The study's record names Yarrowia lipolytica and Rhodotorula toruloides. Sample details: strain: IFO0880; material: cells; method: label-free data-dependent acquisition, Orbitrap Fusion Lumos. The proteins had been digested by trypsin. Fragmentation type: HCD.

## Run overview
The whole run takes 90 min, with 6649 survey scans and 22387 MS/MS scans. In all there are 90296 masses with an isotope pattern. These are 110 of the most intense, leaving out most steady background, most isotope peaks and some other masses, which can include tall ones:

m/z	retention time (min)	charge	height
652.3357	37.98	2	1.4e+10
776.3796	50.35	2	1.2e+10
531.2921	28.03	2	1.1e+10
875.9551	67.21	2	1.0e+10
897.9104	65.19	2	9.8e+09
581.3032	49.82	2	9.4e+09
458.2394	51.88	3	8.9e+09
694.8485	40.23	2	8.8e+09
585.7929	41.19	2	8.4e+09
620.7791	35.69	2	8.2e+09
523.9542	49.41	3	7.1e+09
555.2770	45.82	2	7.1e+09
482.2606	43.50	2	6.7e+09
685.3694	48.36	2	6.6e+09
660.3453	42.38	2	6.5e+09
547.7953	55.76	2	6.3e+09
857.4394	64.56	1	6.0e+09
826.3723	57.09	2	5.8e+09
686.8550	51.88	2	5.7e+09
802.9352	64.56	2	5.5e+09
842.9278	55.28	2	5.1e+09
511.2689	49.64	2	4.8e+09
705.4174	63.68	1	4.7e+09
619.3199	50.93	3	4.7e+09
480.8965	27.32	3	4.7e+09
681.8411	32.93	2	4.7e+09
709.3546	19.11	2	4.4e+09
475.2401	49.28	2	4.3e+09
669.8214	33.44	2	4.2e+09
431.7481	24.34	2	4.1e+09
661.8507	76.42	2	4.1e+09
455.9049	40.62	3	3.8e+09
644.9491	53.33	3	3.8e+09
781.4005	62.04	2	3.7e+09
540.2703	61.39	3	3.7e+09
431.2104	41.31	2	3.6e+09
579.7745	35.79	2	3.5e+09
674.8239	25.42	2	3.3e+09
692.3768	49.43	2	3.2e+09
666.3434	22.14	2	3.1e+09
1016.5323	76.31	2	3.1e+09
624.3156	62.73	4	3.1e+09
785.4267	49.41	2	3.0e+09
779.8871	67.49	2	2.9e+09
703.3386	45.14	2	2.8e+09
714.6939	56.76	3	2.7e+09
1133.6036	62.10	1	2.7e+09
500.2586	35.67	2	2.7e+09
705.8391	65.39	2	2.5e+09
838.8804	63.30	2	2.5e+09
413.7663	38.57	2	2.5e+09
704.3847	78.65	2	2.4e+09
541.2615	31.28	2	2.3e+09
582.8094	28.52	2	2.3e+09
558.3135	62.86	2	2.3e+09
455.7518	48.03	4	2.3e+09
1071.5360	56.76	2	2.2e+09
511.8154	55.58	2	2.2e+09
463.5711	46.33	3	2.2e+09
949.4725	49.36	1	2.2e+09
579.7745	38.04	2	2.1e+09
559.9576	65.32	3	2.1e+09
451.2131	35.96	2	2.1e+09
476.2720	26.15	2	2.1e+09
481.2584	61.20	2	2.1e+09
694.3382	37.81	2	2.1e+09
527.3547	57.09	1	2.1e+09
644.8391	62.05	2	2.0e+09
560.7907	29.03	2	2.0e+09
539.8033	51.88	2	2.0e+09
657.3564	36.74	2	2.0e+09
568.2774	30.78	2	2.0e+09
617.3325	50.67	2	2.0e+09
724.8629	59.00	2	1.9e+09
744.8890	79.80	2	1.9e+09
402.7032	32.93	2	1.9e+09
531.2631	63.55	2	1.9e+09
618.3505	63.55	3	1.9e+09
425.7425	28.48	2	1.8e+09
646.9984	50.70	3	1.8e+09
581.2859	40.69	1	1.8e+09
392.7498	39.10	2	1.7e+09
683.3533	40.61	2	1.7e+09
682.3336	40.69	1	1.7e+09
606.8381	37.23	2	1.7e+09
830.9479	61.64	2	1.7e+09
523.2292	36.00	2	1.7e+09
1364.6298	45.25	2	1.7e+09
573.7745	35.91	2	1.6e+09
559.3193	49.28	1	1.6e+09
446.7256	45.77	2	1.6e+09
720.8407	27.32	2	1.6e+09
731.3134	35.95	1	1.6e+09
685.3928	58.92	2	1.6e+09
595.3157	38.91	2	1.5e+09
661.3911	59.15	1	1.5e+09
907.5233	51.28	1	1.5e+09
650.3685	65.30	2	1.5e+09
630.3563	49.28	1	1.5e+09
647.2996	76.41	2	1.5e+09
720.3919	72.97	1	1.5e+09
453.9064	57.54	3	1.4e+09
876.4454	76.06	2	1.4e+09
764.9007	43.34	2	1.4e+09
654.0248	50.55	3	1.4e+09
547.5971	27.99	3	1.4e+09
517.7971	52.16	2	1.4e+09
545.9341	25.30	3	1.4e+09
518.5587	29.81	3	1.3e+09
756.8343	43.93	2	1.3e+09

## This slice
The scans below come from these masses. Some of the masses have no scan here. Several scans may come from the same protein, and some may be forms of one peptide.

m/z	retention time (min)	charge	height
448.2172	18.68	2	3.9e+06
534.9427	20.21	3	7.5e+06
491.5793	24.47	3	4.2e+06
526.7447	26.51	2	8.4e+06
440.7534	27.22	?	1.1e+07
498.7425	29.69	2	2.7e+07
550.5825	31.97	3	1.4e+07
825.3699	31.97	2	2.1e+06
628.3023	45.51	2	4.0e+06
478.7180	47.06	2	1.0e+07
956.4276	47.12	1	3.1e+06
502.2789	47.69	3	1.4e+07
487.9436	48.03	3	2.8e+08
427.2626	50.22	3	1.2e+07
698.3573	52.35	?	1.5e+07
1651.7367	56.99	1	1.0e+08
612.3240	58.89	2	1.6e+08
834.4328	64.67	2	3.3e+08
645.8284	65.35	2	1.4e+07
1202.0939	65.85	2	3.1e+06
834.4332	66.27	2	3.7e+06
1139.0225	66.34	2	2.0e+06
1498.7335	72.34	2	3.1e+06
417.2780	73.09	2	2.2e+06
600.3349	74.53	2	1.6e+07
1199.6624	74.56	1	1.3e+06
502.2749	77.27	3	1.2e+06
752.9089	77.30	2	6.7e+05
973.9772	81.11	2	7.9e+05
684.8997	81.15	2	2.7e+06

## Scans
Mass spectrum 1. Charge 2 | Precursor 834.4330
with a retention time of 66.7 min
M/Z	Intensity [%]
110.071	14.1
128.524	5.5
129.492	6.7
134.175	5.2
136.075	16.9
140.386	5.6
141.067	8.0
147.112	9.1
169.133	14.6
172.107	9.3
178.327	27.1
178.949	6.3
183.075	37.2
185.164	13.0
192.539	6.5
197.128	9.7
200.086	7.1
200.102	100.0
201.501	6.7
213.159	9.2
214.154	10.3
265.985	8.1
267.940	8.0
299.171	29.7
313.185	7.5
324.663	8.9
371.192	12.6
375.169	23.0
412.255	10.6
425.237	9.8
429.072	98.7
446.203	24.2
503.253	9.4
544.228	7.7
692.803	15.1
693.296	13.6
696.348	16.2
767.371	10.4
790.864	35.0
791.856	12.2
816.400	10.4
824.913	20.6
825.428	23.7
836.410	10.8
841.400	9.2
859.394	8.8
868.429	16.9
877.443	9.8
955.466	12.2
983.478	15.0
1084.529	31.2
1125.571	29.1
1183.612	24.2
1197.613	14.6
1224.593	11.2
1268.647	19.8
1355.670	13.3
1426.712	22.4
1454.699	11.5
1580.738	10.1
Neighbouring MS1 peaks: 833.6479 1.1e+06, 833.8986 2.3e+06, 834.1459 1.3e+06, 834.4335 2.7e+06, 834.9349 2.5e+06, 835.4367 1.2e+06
Annotation: 836.410 is y8 | 983.478 is y9 +F | 1084.529 is y10 +T | 1197.613 is y11 +L | 1268.647 is y12 +A | 1355.670 is y13 +S | 1426.712 is y14 +A | 313.185 is b3 +QLA | 214.154 is a2 | 825.428 is precursor-H2O++
What it could be:
  QLASALTFTESSSGLR, probability 90%
Source protein: Proteophosphoglycan ppg4 (AAT19DRAFT_11672, A0A2S9ZW92)

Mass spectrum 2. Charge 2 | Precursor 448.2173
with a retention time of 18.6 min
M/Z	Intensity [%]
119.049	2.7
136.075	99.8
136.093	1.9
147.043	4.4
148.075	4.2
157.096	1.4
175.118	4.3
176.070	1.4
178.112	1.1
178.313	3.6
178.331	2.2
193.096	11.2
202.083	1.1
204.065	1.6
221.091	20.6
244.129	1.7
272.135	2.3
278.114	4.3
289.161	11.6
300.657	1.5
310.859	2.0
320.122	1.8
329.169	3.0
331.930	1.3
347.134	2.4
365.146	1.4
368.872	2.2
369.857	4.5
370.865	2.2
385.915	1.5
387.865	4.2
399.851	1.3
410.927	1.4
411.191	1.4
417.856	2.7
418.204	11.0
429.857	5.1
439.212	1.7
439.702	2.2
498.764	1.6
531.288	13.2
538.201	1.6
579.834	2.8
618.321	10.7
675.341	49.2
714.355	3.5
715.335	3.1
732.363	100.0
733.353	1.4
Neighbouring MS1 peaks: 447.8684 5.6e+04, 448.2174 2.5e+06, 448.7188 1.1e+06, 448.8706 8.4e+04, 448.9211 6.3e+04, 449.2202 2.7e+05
Annotation: 175.118 is y1 +R | 289.161 is y2 +N | 418.204 is y3 +E | 531.288 is y4 +L | 618.321 is y5 +S | 675.341 is y6 +G | 732.363 is y7 +G | 221.091 is b2 +YG | 278.114 is b3 +G | 365.146 is b4 +S | 272.135 is y2-NH3 | 300.657 is y5-H2O++ | 329.169 is y6-H2O++ | 714.355 is y7-H2O | 715.335 is y7-NH3 | 347.134 is b4-H2O | 193.096 is a2 | 439.212 is precursor-H2O++ | 439.702 is precursor-NH3++ | 202.083 is GGS internal | 136.075 is Y immonium
What it could be:
  YGGSLENR, probability 85%
  YGGSIENR, probability 10%
Source protein: NADH:flavin oxidoreductase/NADH oxidase N-terminal domain-containing protein (FGENESH: predicted gene_3.537, A0A0K3CCE2)

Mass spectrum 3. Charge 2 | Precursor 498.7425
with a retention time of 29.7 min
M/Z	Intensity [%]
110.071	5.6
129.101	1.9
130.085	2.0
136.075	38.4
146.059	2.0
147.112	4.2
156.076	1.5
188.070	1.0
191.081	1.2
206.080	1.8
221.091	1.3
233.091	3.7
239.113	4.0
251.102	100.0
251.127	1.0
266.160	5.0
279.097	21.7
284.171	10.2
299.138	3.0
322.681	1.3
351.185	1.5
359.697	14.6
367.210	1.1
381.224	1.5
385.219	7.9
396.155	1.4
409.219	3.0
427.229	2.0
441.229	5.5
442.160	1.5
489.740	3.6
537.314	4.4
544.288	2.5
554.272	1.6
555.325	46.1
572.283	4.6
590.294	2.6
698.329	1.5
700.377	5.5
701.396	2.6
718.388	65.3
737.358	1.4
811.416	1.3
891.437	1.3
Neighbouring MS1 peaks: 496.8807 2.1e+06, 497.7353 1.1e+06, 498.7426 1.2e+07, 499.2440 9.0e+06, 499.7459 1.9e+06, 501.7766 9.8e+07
Annotation: 147.112 is y1 +K | 284.171 is y2 +H | 385.219 is y3 +T | 555.325 is y5 +GL | 718.388 is y6 +Y | 359.697 is y6++ | 441.229 is y7++ +Y | 279.097 is b2 +DY | 442.160 is b3 +Y | 129.101 is y1-H2O | 130.085 is y1-NH3 | 266.160 is y2-H2O | 367.210 is y3-H2O | 537.314 is y5-H2O | 700.377 is y6-H2O | 351.185 is y6-NH3++ | 251.102 is a2 | 489.740 is precursor-H2O++ | 221.091 is YG internal | 239.113 is TH internal | 409.219 is GLTH internal | 110.071 is H immonium | 136.075 is Y immonium
What it could be:
  DYYGLTHK, probability 99%
Source protein: glycogenin glucosyltransferase (FGENESH: predicted gene_5.218, A0A0K3CE13)

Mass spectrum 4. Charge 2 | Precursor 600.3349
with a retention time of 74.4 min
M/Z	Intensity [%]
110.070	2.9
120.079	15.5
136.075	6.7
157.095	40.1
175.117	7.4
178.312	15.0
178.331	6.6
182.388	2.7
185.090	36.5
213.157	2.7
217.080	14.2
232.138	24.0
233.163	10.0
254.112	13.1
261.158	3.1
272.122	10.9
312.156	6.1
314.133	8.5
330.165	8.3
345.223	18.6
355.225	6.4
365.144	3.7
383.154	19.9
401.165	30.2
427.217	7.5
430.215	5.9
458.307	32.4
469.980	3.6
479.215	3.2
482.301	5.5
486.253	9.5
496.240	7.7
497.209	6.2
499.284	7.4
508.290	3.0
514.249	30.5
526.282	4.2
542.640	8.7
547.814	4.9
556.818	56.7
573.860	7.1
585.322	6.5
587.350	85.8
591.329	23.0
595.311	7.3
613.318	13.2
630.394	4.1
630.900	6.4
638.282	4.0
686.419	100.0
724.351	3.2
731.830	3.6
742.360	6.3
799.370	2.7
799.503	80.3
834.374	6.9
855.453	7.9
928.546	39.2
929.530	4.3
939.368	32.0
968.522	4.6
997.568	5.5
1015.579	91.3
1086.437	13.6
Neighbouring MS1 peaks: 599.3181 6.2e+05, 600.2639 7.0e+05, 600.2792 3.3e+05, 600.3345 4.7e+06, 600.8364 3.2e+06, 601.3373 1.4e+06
Annotation: 175.117 is y1 +R | 232.138 is y2 +G | 345.223 is y3 +L | 458.307 is y4 +L | 587.350 is y5 +E | 686.419 is y6 +V | 799.503 is y7 +L | 928.546 is y8 +E | 1015.579 is y9 +S | 508.290 is y9++ | 556.818 is y10++ +P | 185.090 is b2 +SP | 272.122 is b3 +S | 401.165 is b4 +E | 514.249 is b5 +L | 613.318 is b6 +V | 742.360 is b7 +E | 855.453 is b8 +L | 968.522 is b9 +L | 997.568 is y9-H2O | 499.284 is y9-H2O++ | 547.814 is y10-H2O++ | 254.112 is b3-H2O | 383.154 is b4-H2O | 496.240 is b5-H2O | 595.311 is b6-H2O | 724.351 is b7-H2O | 157.095 is a2 | 486.253 is a5 | 585.322 is a6 | 591.329 is precursor-H2O++ | 213.157 is LV internal | 217.080 is SE internal | 312.156 is SEL-H2O internal | 314.133 is PSE internal | 330.165 is SEL internal | 427.217 is PSEL internal | 526.282 is PSELV internal
What it could be:
  SPSELVELLGR, probability 99%
Source protein: polynucleotide adenylyltransferase (FGENESH: predicted gene_13.153, A0A0K3CP47)

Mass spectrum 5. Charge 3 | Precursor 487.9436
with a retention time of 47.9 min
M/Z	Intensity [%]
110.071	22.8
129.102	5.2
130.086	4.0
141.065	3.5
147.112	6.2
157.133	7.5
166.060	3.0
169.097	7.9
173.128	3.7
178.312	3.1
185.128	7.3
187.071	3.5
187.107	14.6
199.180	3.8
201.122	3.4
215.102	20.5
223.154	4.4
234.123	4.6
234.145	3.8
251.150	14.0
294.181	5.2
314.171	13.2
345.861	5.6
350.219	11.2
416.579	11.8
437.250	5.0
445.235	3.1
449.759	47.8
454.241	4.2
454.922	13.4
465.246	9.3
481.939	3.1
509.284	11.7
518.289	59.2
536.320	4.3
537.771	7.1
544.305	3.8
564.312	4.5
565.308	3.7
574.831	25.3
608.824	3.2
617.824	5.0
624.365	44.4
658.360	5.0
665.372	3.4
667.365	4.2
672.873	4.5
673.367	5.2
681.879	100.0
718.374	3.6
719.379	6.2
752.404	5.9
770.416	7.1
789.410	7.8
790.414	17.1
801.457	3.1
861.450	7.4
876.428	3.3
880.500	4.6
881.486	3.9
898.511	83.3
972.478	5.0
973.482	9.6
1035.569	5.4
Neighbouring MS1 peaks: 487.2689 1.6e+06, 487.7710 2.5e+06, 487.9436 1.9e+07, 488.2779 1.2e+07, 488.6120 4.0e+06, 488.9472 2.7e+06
Annotation: none made
What it could be: not identified

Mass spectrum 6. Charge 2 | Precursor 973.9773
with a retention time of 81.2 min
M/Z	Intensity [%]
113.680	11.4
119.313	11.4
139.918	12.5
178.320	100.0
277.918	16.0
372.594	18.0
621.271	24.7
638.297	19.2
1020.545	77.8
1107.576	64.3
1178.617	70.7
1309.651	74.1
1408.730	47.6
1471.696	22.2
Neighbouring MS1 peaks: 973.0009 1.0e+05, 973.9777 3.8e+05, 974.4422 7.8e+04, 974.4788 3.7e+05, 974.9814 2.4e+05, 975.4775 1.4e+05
Annotation: 1020.545 is y10 | 1107.576 is y11 +S | 1178.617 is y12 +A | 1309.651 is y13 +M | 1408.730 is y14 +V | 638.297 is b5 | 621.271 is b5-NH3
What it could be:
  NPC[Nethylmaleimide]VVMASPGFLTSGVSR, probability 90%
Source protein: Endoribonuclease YSH1 (FGENESH: predicted gene_6.457, A0A0K3CD56)

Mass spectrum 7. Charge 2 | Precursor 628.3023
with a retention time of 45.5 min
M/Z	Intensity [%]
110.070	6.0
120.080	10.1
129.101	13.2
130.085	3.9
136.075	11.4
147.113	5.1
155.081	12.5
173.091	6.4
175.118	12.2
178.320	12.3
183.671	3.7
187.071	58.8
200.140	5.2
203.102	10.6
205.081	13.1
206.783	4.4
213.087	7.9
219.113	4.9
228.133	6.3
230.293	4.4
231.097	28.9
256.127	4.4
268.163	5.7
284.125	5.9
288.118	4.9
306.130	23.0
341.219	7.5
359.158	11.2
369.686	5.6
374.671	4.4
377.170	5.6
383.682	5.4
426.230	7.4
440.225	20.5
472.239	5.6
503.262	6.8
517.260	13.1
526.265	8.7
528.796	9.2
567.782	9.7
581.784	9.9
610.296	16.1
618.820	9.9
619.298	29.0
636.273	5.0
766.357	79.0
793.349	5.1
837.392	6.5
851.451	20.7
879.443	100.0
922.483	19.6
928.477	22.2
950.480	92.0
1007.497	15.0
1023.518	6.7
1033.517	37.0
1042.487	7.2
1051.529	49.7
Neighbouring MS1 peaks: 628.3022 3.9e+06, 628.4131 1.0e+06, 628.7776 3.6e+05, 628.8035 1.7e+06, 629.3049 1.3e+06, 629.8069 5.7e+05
Annotation: 205.081 is y2 +EG | 306.130 is y3 +T | 377.170 is y4 +A | 619.298 is b5 | 766.357 is b6 +F | 383.682 is b6++ | 879.443 is b7 +I | 440.225 is b7++ | 950.480 is b8 +A | 1051.529 is b9 +T | 526.265 is b9++ | 187.071 is y2-H2O | 288.118 is y3-H2O | 359.158 is y4-H2O | 472.239 is y5-H2O | 1033.517 is b9-H2O | 517.260 is b9-H2O++ | 581.784 is b10-H2O++ | 851.451 is a7 | 922.483 is a8 | 155.081 is AT-H2O internal | 173.091 is AT internal | 203.102 is TE-CO internal | 213.087 is TE-H2O internal | 231.097 is TE internal | 120.080 is F immonium
What it could be:
  MRTETFIATEG, probability 99%
Source protein: 60S ribosomal protein L2 (FGENESH: predicted gene_1.22, A0A061BIG9)

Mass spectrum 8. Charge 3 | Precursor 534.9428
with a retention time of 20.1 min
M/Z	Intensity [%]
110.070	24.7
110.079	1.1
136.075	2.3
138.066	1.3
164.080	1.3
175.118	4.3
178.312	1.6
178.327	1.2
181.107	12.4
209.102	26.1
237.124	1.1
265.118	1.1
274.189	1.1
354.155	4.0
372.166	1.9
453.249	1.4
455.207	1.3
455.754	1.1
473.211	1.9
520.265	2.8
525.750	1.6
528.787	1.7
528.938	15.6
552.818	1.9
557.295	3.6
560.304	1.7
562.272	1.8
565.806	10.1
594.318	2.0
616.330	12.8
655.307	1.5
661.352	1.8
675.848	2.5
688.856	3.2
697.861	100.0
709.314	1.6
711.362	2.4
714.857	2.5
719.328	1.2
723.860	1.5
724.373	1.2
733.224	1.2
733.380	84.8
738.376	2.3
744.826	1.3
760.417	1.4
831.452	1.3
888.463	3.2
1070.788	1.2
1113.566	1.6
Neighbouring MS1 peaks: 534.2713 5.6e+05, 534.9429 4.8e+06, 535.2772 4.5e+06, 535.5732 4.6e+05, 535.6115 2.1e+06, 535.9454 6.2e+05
Annotation: 175.118 is y1 +R | 453.249 is y7++ | 565.806 is y9++ +PQ | 616.330 is y10++ +T | 697.861 is y11++ +Y | 733.380 is y12++ +A | 209.102 is b2 +HA | 372.166 is b3 +Y | 473.211 is b4 +T | 714.857 is b12++ | 888.463 is y7-NH3 | 1113.566 is y9-NH3 | 557.295 is y9-NH3++ | 688.856 is y11-H2O++ | 724.373 is y12-H2O++ | 354.155 is b3-H2O | 455.207 is b4-H2O | 181.107 is a2 | 528.938 is precursor-H2O+++ | 237.124 is YT-CO internal | 265.118 is YT internal | 110.070 is H immonium | 136.075 is Y immonium
What it could be:
  HAYTPQSQRPVYR, probability 99%
Source protein: BY PROTMAP: gi|472584465|gb|EMS22059.1| apoptosis regulator [Rhodosporidium toruloides NP11] gi|647395195|emb|CDR36437.1| RHTO0S02e02102g1_1 [Rhodosporidium toruloides] (FGENESH: predicted gene_17.145, A0A0K3CVT2)

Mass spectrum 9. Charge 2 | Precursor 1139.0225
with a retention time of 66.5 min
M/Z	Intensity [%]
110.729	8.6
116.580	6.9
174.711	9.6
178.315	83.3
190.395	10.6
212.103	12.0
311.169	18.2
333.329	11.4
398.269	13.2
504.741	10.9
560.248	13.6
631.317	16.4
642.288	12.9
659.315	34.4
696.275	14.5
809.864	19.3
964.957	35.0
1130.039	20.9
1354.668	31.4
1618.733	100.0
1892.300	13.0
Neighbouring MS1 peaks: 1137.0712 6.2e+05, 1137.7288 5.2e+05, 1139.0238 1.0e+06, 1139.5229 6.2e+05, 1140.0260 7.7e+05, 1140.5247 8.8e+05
Annotation: 1618.733 is y13 | 809.864 is y13++ | 964.957 is y16++ +PNV | 560.248 is b6 | 659.315 is b7 +V | 642.288 is b7-NH3 | 631.317 is a7 | 212.103 is PN internal | 311.169 is PNV internal
What it could be:
  AGGYPNVPGC[Nethylmaleimide]YNQEQVAAWK, probability 60%
Source protein: NADH:flavin oxidoreductase/NADH oxidase N-terminal domain-containing protein (FGENESH: predicted gene_3.537, A0A0K3CCE2), if the peptide is right

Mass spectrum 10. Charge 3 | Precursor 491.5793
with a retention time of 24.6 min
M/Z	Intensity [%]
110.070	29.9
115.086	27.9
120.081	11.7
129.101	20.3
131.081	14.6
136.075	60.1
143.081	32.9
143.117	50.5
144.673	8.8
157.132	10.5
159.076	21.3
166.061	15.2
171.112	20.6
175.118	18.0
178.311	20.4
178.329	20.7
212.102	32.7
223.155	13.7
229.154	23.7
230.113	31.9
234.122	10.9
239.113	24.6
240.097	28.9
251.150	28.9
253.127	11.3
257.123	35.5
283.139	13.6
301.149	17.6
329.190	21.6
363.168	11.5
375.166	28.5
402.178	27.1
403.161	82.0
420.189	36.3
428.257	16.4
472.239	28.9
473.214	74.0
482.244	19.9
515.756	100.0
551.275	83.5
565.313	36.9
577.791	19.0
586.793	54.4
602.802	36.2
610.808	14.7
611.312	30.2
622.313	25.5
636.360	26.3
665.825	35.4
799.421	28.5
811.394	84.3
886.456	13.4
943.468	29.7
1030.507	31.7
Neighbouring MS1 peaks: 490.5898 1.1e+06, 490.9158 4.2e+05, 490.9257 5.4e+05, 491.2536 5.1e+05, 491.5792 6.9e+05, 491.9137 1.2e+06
Annotation: 175.118 is y1 +R | 329.190 is y3 +GP | 428.257 is y4 +V | 565.313 is y5 +H | 636.360 is y6 +A | 799.421 is y7 +Y | 886.456 is y8 +S | 943.468 is y9 +G | 472.239 is y9++ | 1030.507 is y10 +S | 515.756 is y10++ | 551.275 is y11++ +A | 586.793 is y12++ +A | 622.313 is y13++ +A | 665.825 is y14++ +S | 143.081 is b2 +AA | 230.113 is b3 +S | 301.149 is b4 +A | 577.791 is y12-H2O++ | 212.102 is b3-H2O | 283.139 is b4-H2O | 115.086 is a2 | 131.081 is AS-CO internal | 159.076 is AS internal | 110.070 is H immonium | 136.075 is Y immonium
What it could be:
  AASAAASGSYAHVGPR, probability 99%
Source protein: polynucleotide adenylyltransferase (FGENESH: predicted gene_13.153, A0A0K3CP47)

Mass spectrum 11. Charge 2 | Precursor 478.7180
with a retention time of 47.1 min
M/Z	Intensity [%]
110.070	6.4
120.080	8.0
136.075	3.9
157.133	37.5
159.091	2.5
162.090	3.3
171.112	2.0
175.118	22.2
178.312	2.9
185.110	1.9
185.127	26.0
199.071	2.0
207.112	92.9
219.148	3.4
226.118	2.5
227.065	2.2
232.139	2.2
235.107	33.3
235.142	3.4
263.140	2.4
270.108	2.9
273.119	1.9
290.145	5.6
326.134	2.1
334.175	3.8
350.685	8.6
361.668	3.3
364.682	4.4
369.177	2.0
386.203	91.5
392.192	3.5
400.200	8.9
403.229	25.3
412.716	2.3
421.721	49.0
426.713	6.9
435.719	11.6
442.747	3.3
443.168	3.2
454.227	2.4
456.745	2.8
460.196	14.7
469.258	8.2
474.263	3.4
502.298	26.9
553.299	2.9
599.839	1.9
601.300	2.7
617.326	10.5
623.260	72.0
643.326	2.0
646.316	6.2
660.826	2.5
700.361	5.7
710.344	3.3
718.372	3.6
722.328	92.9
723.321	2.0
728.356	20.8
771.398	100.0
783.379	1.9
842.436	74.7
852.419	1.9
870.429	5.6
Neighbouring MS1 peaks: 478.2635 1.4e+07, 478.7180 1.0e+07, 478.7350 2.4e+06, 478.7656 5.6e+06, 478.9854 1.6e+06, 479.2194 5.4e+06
Annotation: 175.118 is y1 +R | 232.139 is y2 +G | 460.196 is y3 +C[Nethylmaleimide] | 623.260 is y4 +Y | 722.328 is y5 +V | 361.668 is y5++ | 235.107 is b2 +SF | 334.175 is b3 +V | 443.168 is y3-NH3 | 207.112 is a2 | 120.080 is F immonium | 136.075 is Y immonium
What it could be:
  SFVYC[Nethylmaleimide]GR, probability 95%
Source protein: 60S ribosomal protein L2 (FGENESH: predicted gene_1.22, A0A061BIG9)

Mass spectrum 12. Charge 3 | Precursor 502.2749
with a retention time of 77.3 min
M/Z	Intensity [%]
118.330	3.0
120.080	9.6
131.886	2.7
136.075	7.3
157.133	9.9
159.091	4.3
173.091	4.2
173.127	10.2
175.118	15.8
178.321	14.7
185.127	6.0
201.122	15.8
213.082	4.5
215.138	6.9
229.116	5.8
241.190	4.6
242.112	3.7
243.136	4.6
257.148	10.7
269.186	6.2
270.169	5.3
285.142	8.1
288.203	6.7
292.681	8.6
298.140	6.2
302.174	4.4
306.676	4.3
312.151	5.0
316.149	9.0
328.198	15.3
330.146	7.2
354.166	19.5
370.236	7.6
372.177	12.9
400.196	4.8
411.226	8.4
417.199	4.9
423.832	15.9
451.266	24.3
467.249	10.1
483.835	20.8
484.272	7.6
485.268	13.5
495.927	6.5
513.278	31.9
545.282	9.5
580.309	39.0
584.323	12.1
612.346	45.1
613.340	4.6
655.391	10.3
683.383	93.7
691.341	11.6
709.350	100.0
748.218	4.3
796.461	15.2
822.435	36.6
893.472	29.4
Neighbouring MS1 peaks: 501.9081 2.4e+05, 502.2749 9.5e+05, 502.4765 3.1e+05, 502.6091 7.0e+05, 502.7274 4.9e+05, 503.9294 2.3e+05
Annotation: 175.118 is y1 +R | 288.203 is y2 +L | 451.266 is y3 +Y | 580.309 is y4 +E | 709.350 is y5 +E | 822.435 is y6 +I | 893.472 is y7 +A | 400.196 is b4 | 513.278 is b5 +L | 612.346 is b6 +V | 306.676 is b6++ | 683.383 is b7 +A | 796.461 is b8 +I | 691.341 is y5-H2O | 655.391 is a7 | 157.133 is AL-CO internal | 185.127 is AL internal | 215.138 is IE-CO internal | 243.136 is IE internal | 354.166 is IEE-H2O internal | 372.177 is IEE internal | 136.075 is Y immonium
What it could be:
  GRDALVAIEEYLR, probability 99%
Source protein: RHTO0S03e01926g1_1 (RHTO0S_03e01926g, A0A061ARQ9)

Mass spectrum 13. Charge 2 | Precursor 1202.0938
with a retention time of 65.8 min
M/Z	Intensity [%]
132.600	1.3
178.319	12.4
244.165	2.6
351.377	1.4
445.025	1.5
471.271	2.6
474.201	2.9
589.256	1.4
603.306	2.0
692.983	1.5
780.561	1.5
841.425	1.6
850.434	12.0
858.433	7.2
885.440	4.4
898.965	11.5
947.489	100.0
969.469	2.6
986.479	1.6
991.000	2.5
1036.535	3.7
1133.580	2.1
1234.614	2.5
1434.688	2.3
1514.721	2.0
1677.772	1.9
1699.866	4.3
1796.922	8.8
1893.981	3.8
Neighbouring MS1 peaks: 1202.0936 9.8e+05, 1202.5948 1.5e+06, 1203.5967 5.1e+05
Annotation: 244.165 is y2 +PK | 603.306 is y6 | 858.433 is y9 +PSA | 986.479 is y10 +Q | 1133.580 is y11 +F | 1234.614 is y12 +T | 1699.866 is y17 | 850.434 is y17++ | 1796.922 is y18 +P | 898.965 is y18++ | 1893.981 is y19 +P | 947.489 is y19++ | 991.000 is y20++ +S | 969.469 is b10 | 841.425 is y17-H2O++ | 589.256 is b6-H2O
What it could be:
  SSTFSPPPPASLTFQPSASSNAPK, probability 90%
Source protein: BY PROTMAP: gi|472584465|gb|EMS22059.1| apoptosis regulator [Rhodosporidium toruloides NP11] gi|647395195|emb|CDR36437.1| RHTO0S02e02102g1_1 [Rhodosporidium toruloides] (FGENESH: predicted gene_17.145, A0A0K3CVT2)

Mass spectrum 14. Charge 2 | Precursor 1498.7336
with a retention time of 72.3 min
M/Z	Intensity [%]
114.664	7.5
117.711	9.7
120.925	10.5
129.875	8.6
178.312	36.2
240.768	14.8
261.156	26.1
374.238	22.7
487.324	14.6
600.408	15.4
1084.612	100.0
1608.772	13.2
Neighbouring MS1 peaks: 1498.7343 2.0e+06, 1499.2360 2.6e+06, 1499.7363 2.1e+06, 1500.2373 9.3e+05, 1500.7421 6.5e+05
Annotation: 261.156 is y2 +NK | 374.238 is y3 +I | 487.324 is y4 +I | 600.408 is y5 +L | 1084.612 is y10
What it could be:
  NATATSYASEGGASATASSGGIPANAMLIINK, probability 60%
Source protein: BY PROTMAP: gi|472585224|gb|EMS22790.1| START-like domain protein [Rhodosporidium toruloides NP11] gi|647400007|emb|CDR45070.1| RHTO0S10e04786g1_1 [Rhodosporidium toruloides] (FGENESH: predicted gene_6.209, A0A0K3CJS5), if the peptide is right

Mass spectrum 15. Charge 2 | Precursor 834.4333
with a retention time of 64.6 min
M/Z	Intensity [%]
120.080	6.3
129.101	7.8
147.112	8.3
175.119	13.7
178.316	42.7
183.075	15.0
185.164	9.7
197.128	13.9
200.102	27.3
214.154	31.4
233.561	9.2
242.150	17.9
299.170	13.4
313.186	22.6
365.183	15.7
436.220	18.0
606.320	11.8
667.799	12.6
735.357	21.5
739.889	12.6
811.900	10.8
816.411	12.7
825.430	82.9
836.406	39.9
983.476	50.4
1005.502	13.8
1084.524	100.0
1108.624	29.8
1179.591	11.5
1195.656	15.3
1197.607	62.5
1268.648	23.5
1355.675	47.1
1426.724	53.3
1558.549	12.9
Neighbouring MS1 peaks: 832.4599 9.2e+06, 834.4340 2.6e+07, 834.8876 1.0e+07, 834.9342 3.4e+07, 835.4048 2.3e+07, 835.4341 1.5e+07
Same precursor as scan 1, but 2 min earlier. The peaks in common include scan 1's b3, y8, y9, y10, y11, y12, y13 and y14.
Annotation: 175.119 is y1 +R | 606.320 is y6 | 735.357 is y7 +E | 836.406 is y8 +T | 983.476 is y9 +F | 1084.524 is y10 +T | 1197.607 is y11 +L | 1268.648 is y12 +A | 1355.675 is y13 +S | 1426.724 is y14 +A | 242.150 is b2 +QL | 313.186 is b3 +A | 1179.591 is y11-H2O | 214.154 is a2 | 825.430 is precursor-H2O++ | 120.080 is F immonium
What it could be:
  QLASALTFTESSSGLR, probability 99%
Source protein: Proteophosphoglycan ppg4 (AAT19DRAFT_11672, A0A2S9ZW92)

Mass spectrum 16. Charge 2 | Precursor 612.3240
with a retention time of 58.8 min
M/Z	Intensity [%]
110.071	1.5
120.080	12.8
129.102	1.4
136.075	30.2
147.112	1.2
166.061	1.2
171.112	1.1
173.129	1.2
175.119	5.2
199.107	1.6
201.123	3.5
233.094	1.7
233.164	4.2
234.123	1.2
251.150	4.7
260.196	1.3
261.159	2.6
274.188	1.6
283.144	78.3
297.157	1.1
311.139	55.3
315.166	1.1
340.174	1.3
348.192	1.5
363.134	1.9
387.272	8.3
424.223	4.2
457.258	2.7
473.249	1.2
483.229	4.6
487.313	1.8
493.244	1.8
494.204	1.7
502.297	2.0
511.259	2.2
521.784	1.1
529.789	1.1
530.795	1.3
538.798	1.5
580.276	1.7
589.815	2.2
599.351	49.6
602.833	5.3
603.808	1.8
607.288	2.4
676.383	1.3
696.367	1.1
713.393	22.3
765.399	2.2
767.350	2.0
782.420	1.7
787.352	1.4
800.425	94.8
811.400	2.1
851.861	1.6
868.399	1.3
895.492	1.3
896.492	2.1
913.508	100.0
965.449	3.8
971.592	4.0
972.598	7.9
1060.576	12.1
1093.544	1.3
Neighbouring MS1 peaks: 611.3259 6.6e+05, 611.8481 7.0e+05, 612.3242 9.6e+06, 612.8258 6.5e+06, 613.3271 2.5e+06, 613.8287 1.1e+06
Annotation: 175.119 is y1 +R | 274.188 is y2 +V | 387.272 is y3 +L | 502.297 is y4 +D | 599.351 is y5 +P | 713.393 is y6 +N | 800.425 is y7 +S | 913.508 is y8 +I | 457.258 is y8++ | 1060.576 is y9 +F | 530.795 is y9++ | 311.139 is b2 +YF | 424.223 is b3 +I | 511.259 is b4 +S | 696.367 is y6-NH3 | 348.192 is y6-H2O++ | 782.420 is y7-H2O | 895.492 is y8-H2O | 521.784 is y9-H2O++ | 493.244 is b4-H2O | 607.288 is b5-H2O | 283.144 is a2 | 603.808 is precursor-NH3++ | 173.129 is IS-CO internal | 201.123 is IS internal | 233.164 is FI-CO internal | 261.159 is FI internal | 297.157 is ISN-H2O internal | 315.166 is ISN internal | 120.080 is F immonium | 136.075 is Y immonium
What it could be:
  YFISNPDLVR, probability 99%
Source protein: NADH:flavin oxidoreductase/NADH oxidase N-terminal domain-containing protein (FGENESH: predicted gene_3.537, A0A0K3CCE2)

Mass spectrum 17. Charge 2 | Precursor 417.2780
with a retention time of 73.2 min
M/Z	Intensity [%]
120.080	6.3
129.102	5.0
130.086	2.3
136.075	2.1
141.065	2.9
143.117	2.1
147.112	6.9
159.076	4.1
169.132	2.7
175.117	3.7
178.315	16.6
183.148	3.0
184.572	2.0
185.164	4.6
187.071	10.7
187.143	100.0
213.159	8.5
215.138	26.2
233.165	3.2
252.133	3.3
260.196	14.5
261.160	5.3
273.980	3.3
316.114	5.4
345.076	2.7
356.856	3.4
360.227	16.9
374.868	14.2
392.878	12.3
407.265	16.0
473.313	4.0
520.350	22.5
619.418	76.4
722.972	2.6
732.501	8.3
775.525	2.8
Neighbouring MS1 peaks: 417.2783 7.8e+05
Annotation: 147.112 is y1 +K | 260.196 is y2 +L | 407.265 is y3 +F | 520.350 is y4 +L | 619.418 is y5 +V | 732.501 is y6 +L | 215.138 is b2 +TL | 129.102 is y1-H2O | 130.086 is y1-NH3 | 187.143 is a2 | 185.164 is LV-CO internal | 213.159 is LV internal | 233.165 is LF-CO internal | 261.160 is LF internal | 360.227 is VLF internal | 473.313 is LVLF internal | 120.080 is F immonium
What it could be:
  TLVLFLK, probability 99%
Source protein: polynucleotide adenylyltransferase (FGENESH: predicted gene_13.153, A0A0K3CP47)

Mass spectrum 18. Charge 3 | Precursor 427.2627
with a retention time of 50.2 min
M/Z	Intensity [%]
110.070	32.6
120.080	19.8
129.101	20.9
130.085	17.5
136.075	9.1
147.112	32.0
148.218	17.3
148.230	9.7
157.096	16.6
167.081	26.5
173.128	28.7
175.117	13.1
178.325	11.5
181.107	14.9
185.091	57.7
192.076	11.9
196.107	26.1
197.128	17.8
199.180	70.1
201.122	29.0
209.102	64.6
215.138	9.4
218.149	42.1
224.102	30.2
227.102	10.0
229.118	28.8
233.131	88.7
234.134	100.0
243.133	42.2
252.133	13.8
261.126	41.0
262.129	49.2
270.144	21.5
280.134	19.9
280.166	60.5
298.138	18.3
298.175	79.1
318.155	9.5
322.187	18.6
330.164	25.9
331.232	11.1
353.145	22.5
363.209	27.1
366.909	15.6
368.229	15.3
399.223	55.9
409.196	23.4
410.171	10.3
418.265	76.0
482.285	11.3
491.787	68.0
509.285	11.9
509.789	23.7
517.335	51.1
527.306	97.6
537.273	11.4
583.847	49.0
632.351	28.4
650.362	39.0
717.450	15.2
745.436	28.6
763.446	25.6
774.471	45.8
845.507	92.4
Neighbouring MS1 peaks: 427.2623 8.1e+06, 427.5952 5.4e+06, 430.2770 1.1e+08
Annotation: 147.112 is y1 +K | 218.149 is y2 +A | 331.232 is y3 +L | 418.265 is y4 +S | 517.335 is y5 +V | 717.450 is y7 +SL | 774.471 is y8 +G | 845.507 is y9 +A | 491.787 is y10++ +H | 527.306 is y11++ +A | 583.847 is y12++ +I | 650.362 is b7 | 763.446 is b8 +L | 129.101 is y1-H2O | 130.085 is y1-NH3 | 201.122 is y2-NH3 | 632.351 is b7-H2O | 745.436 is b8-H2O | 199.180 is a2 | 181.107 is AH-CO internal | 209.102 is AH internal | 322.187 is IAH internal | 110.070 is H immonium
What it could be:
  LIAHAGSLVSLAK, probability 99%
Source protein: Nucleolar protein 58 (AAT19DRAFT_9225, A0A2T0AJG6)

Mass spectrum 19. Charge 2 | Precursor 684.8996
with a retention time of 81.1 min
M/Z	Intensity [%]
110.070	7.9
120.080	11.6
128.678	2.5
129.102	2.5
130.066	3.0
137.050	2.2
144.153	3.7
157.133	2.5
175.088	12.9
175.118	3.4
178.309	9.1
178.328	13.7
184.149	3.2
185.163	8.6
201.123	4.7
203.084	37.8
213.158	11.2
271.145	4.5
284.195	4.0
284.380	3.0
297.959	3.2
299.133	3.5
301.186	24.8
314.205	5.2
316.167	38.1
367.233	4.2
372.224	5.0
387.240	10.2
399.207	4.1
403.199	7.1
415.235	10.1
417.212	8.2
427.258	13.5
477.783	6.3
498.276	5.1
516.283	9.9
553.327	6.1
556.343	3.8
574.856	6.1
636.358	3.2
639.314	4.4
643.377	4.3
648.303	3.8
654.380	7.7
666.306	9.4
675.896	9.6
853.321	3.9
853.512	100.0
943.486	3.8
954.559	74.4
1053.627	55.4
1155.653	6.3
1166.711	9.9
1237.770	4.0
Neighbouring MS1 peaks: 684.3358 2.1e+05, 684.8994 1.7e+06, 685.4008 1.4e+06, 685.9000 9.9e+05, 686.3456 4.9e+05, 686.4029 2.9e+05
Annotation: 301.186 is y3 +PGK | 372.224 is y4 +A | 556.343 is y6 +AL | 643.377 is y7 +S | 853.512 is y9 +PL | 427.258 is y9++ | 954.559 is y10 +T | 477.783 is y10++ | 1053.627 is y11 +V | 1166.711 is y12 +I | 203.084 is b2 +MA | 316.167 is b3 +I | 415.235 is b4 +V | 516.283 is b5 +T | 129.102 is y1-H2O | 574.856 is y12-H2O++ | 498.276 is b5-H2O | 175.088 is a2 | 387.240 is a4 | 675.896 is precursor-H2O++ | 185.163 is IV-CO internal | 201.123 is VT internal | 213.158 is IV internal | 284.195 is AIV internal | 314.205 is IVT internal
What it could be:
  MAIVTPLSALAPGK, probability 99%
Source protein: Endoribonuclease YSH1 (FGENESH: predicted gene_6.457, A0A0K3CD56)

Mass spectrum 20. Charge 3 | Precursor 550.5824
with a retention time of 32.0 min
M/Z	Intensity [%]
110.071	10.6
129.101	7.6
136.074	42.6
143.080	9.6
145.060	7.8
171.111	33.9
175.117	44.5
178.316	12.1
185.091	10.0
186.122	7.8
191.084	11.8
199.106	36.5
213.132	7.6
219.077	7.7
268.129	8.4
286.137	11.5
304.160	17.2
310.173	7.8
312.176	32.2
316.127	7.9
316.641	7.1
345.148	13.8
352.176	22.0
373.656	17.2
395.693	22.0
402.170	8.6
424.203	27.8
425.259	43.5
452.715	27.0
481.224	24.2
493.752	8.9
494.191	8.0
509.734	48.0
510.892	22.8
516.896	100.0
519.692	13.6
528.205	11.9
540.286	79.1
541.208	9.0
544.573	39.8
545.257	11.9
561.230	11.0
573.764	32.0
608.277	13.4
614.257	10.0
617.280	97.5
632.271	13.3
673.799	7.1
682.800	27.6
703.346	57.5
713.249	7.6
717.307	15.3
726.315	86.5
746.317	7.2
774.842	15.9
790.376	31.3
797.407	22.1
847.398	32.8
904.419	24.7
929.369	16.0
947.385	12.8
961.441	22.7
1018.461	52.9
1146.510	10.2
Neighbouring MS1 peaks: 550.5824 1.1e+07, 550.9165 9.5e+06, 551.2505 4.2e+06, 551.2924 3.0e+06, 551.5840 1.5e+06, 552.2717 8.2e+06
Annotation: 175.117 is y1 +R | 312.176 is y2 +H | 425.259 is y3 +L | 213.132 is y3++ | 540.286 is y4 +D | 703.346 is y5 +Y | 352.176 is y5++ | 790.376 is y6 +S | 395.693 is y6++ | 847.398 is y7 +G | 424.203 is y7++ | 904.419 is y8 +G | 452.715 is y8++ | 961.441 is y9 +G | 481.224 is y9++ | 1018.461 is y10 +G | 509.734 is y10++ | 545.257 is y11++ +A | 1146.510 is y12 +G | 573.764 is y12++ | 617.280 is y13++ +S | 682.800 is y14++ +M | 726.315 is y15++ +S | 774.842 is y16++ +P | 516.896 is y16+++ | 199.106 is b2 +TP | 286.137 is b3 +S | 561.230 is b6 +MSG | 632.271 is b7 +A | 947.385 is b12 | 608.277 is y13-H2O++ | 673.799 is y14-H2O++ | 717.307 is y15-H2O++ | 268.129 is b3-H2O | 614.257 is b7-H2O | 929.369 is b12-H2O | 171.111 is a2 | 544.573 is precursor-H2O+++ | 145.060 is SG internal | 185.091 is PS internal | 191.084 is SM-CO internal | 219.077 is SM internal | 110.071 is H immonium | 136.074 is Y immonium
What it could be:
  TPSMSGAGGGGSYDLHR, probability 99%
Source protein: polynucleotide adenylyltransferase (FGENESH: predicted gene_13.153, A0A0K3CP47)

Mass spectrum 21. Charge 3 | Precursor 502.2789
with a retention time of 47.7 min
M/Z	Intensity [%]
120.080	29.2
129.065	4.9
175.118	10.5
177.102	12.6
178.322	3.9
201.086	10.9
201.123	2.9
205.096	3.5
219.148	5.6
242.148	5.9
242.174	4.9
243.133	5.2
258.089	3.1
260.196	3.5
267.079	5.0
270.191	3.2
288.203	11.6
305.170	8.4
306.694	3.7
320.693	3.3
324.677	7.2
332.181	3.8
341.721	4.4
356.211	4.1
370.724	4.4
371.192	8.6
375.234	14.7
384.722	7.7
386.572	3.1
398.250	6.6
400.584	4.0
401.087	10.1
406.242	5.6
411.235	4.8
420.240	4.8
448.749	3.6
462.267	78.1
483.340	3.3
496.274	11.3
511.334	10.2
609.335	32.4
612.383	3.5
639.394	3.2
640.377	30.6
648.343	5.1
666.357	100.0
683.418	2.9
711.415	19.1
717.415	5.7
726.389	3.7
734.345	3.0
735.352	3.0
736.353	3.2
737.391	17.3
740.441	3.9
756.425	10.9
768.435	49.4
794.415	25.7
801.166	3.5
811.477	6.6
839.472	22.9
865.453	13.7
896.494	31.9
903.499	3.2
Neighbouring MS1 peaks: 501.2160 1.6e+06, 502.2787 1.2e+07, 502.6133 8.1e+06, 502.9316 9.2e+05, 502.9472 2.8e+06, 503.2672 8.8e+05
Annotation: 175.118 is y1 +R | 288.203 is y2 +L | 375.234 is y3 +S | 462.267 is y4 +S | 609.335 is y5 +F | 305.170 is y5++ | 666.357 is y6 +G | 737.391 is y7 +A | 794.415 is y8 +G | 865.453 is y9 +A | 270.191 is b2 +LR | 398.250 is b3 +Q | 511.334 is b4 +L | 640.377 is b5 +E | 320.693 is b5++ | 711.415 is b6 +A | 356.211 is b6++ | 768.435 is b7 +G | 384.722 is b7++ | 839.472 is b8 +A | 420.240 is b8++ | 896.494 is b9 +G | 448.749 is b9++ | 648.343 is y6-H2O | 324.677 is y6-H2O++ | 411.235 is b8-H2O++ | 483.340 is a4 | 612.383 is a5 | 683.418 is a6 | 740.441 is a7 | 811.477 is a8 | 496.274 is precursor-H2O+++ | 129.065 is AG internal | 177.102 is GF-CO internal | 201.086 is EA internal | 201.123 is SL internal | 205.096 is GF internal | 242.148 is QL internal | 243.133 is LE internal | 371.192 is QLE internal | 120.080 is F immonium
What it could be:
  LRQLEAGAGFSSLR, probability 99%
Source protein: Nucleolar protein 58 (AAT19DRAFT_9225, A0A2T0AJG6)

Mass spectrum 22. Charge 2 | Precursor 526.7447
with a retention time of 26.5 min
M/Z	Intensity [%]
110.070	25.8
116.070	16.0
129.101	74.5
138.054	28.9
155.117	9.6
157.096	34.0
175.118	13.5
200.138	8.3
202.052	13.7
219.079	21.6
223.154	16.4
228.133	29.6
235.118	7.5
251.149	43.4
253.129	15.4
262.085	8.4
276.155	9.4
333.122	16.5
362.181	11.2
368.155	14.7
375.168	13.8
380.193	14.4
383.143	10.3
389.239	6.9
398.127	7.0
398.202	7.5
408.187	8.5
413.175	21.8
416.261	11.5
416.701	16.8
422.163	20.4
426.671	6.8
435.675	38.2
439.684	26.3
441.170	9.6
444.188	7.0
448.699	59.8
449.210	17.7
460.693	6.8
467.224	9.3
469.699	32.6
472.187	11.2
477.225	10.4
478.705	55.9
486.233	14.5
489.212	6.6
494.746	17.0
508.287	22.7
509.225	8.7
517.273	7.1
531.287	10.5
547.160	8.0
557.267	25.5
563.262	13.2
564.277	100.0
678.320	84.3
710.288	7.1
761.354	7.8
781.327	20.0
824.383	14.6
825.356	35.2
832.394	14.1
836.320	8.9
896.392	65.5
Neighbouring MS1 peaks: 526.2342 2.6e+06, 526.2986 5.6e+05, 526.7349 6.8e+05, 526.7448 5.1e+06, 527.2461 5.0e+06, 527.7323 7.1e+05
Annotation: 116.070 is y1 +P | 253.129 is y2 +H | 368.155 is y3 +D | 467.224 is y4 +V | 564.277 is y5 +P | 678.320 is y6 +N | 825.356 is y7 +M[Oxidation] | 413.175 is y7++ | 896.392 is y8 +A | 448.699 is y8++ | 157.096 is b2 +GV | 228.133 is b3 +A | 375.168 is b4 +M[Oxidation] | 489.212 is b5 +N | 235.118 is y2-H2O | 449.210 is y4-H2O | 761.354 is y7-CH4SO | 832.394 is y8-CH4SO | 416.701 is y8-CH4SO++ | 472.187 is b5-NH3 | 460.693 is b9-NH3++ | 129.101 is a2 | 200.138 is a3 | 494.746 is precursor-CH4SO++ | 219.079 is AM[Oxidation] internal | 262.085 is M[Oxidation]N internal | 333.122 is AM[Oxidation]N internal | 110.070 is H immonium
What it could be:
  GVAM[Oxidation]NPVDHP, probability 99%
Source protein: 60S ribosomal protein L2 (FGENESH: predicted gene_1.22, A0A061BIG9)

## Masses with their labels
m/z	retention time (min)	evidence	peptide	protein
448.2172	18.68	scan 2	YGGSLENR	NADH:flavin oxidoreductase/NADH oxidase N-terminal domain-containing protein (A0A0K3CCE2)
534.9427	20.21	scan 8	HAYTPQSQRPVYR	BY PROTMAP: gi|472584465|gb|EMS22059.1| apoptosis regulator [Rhodosporidium toruloides NP11] gi|647395195|emb|CDR36437.1| RHTO0S02e02102g1_1 [Rhodosporidium toruloides] (A0A0K3CVT2)
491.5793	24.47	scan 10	AASAAASGSYAHVGPR	polynucleotide adenylyltransferase (A0A0K3CP47)
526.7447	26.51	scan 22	GVAM[Oxidation]NPVDHP	60S ribosomal protein L2 (A0A061BIG9)
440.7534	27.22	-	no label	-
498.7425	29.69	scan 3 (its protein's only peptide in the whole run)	DYYGLTHK	glycogenin glucosyltransferase (A0A0K3CE13) (rests on one peptide)
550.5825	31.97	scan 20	TPSMSGAGGGGSYDLHR	polynucleotide adenylyltransferase (A0A0K3CP47)
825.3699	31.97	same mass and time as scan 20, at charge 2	TPSMSGAGGGGSYDLHR	polynucleotide adenylyltransferase (A0A0K3CP47)
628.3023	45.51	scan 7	MRTETFIATEG	60S ribosomal protein L2 (A0A061BIG9)
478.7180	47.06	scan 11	SFVYC[Nethylmaleimide]GR	60S ribosomal protein L2 (A0A061BIG9)
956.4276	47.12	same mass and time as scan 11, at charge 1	SFVYC[Nethylmaleimide]GR	60S ribosomal protein L2 (A0A061BIG9)
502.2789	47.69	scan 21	LRQLEAGAGFSSLR	Nucleolar protein 58 (A0A2T0AJG6)
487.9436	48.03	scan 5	no label	-
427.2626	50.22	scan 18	LIAHAGSLVSLAK	Nucleolar protein 58 (A0A2T0AJG6)
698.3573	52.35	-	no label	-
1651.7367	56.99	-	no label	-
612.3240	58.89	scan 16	YFISNPDLVR	NADH:flavin oxidoreductase/NADH oxidase N-terminal domain-containing protein (A0A0K3CCE2)
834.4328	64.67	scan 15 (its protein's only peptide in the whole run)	QLASALTFTESSSGLR	Proteophosphoglycan ppg4 (A0A2S9ZW92) (rests on one peptide)
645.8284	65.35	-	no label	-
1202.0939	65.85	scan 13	SSTFSPPPPASLTFQPSASSNAPK	BY PROTMAP: gi|472584465|gb|EMS22059.1| apoptosis regulator [Rhodosporidium toruloides NP11] gi|647395195|emb|CDR36437.1| RHTO0S02e02102g1_1 [Rhodosporidium toruloides] (A0A0K3CVT2)
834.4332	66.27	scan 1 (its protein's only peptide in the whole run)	QLASALTFTESSSGLR	Proteophosphoglycan ppg4 (A0A2S9ZW92) (rests on one peptide)
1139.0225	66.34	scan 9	AGGYPNVPGC[Nethylmaleimide]YNQEQVAAWK (uncertain)	NADH:flavin oxidoreductase/NADH oxidase N-terminal domain-containing protein (A0A0K3CCE2), if the peptide is right
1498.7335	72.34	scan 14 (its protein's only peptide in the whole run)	NATATSYASEGGASATASSGGIPANAMLIINK (uncertain)	BY PROTMAP: gi|472585224|gb|EMS22790.1| START-like domain protein [Rhodosporidium toruloides NP11] gi|647400007|emb|CDR45070.1| RHTO0S10e04786g1_1 [Rhodosporidium toruloides] (A0A0K3CJS5), if the peptide is right (rests on one peptide)
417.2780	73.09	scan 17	TLVLFLK	polynucleotide adenylyltransferase (A0A0K3CP47)
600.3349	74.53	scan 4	SPSELVELLGR	polynucleotide adenylyltransferase (A0A0K3CP47)
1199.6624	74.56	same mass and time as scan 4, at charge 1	SPSELVELLGR	polynucleotide adenylyltransferase (A0A0K3CP47)
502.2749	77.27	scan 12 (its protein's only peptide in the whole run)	GRDALVAIEEYLR	RHTO0S03e01926g1_1 (A0A061ARQ9) (rests on one peptide)
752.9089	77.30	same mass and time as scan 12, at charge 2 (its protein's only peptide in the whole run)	GRDALVAIEEYLR	RHTO0S03e01926g1_1 (A0A061ARQ9) (rests on one peptide)
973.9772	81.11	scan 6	NPC[Nethylmaleimide]VVMASPGFLTSGVSR	Endoribonuclease YSH1 (A0A0K3CD56)
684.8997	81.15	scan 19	MAIVTPLSALAPGK	Endoribonuclease YSH1 (A0A0K3CD56)

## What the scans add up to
- Scans 2 and 16: 2 peptides of NADH:flavin oxidoreductase/NADH oxidase N-terminal domain-containing protein (FGENESH: predicted gene_3.537, A0A0K3CCE2). These scans cover residues 197-204 and 329-338 of its 376 residues. Scan 9 may belong here too.
- Scans 4, 10, 17 and 20: 4 peptides of polynucleotide adenylyltransferase (FGENESH: predicted gene_13.153, A0A0K3CP47). These scans cover residues 102-112, 177-183, 611-627 and 702-717 of its 1176 residues.
- Scans 6 and 19: 2 peptides of Endoribonuclease YSH1 (FGENESH: predicted gene_6.457, A0A0K3CD56). These scans cover residues 357-374 and 808-821 of its 857 residues.
- Scans 7, 11 and 22: 3 peptides of 60S ribosomal protein L2 (FGENESH: predicted gene_1.22, A0A061BIG9). These scans cover residues 70-80, 85-91 and 200-209 of its 254 residues.
- Scans 8 and 13: 2 peptides of BY PROTMAP: gi|472584465|gb|EMS22059.1| apoptosis regulator [Rhodosporidium toruloides NP11] gi|647395195|emb|CDR36437.1| RHTO0S02e02102g1_1 [Rhodosporidium toruloides] (FGENESH: predicted gene_17.145, A0A0K3CVT2). These scans cover residues 74-97 and 431-443 of its 520 residues.
- Scans 18 and 21: 2 peptides of Nucleolar protein 58 (AAT19DRAFT_9225, A0A2T0AJG6). These scans cover residues 307-319 and 410-423 of its 553 residues.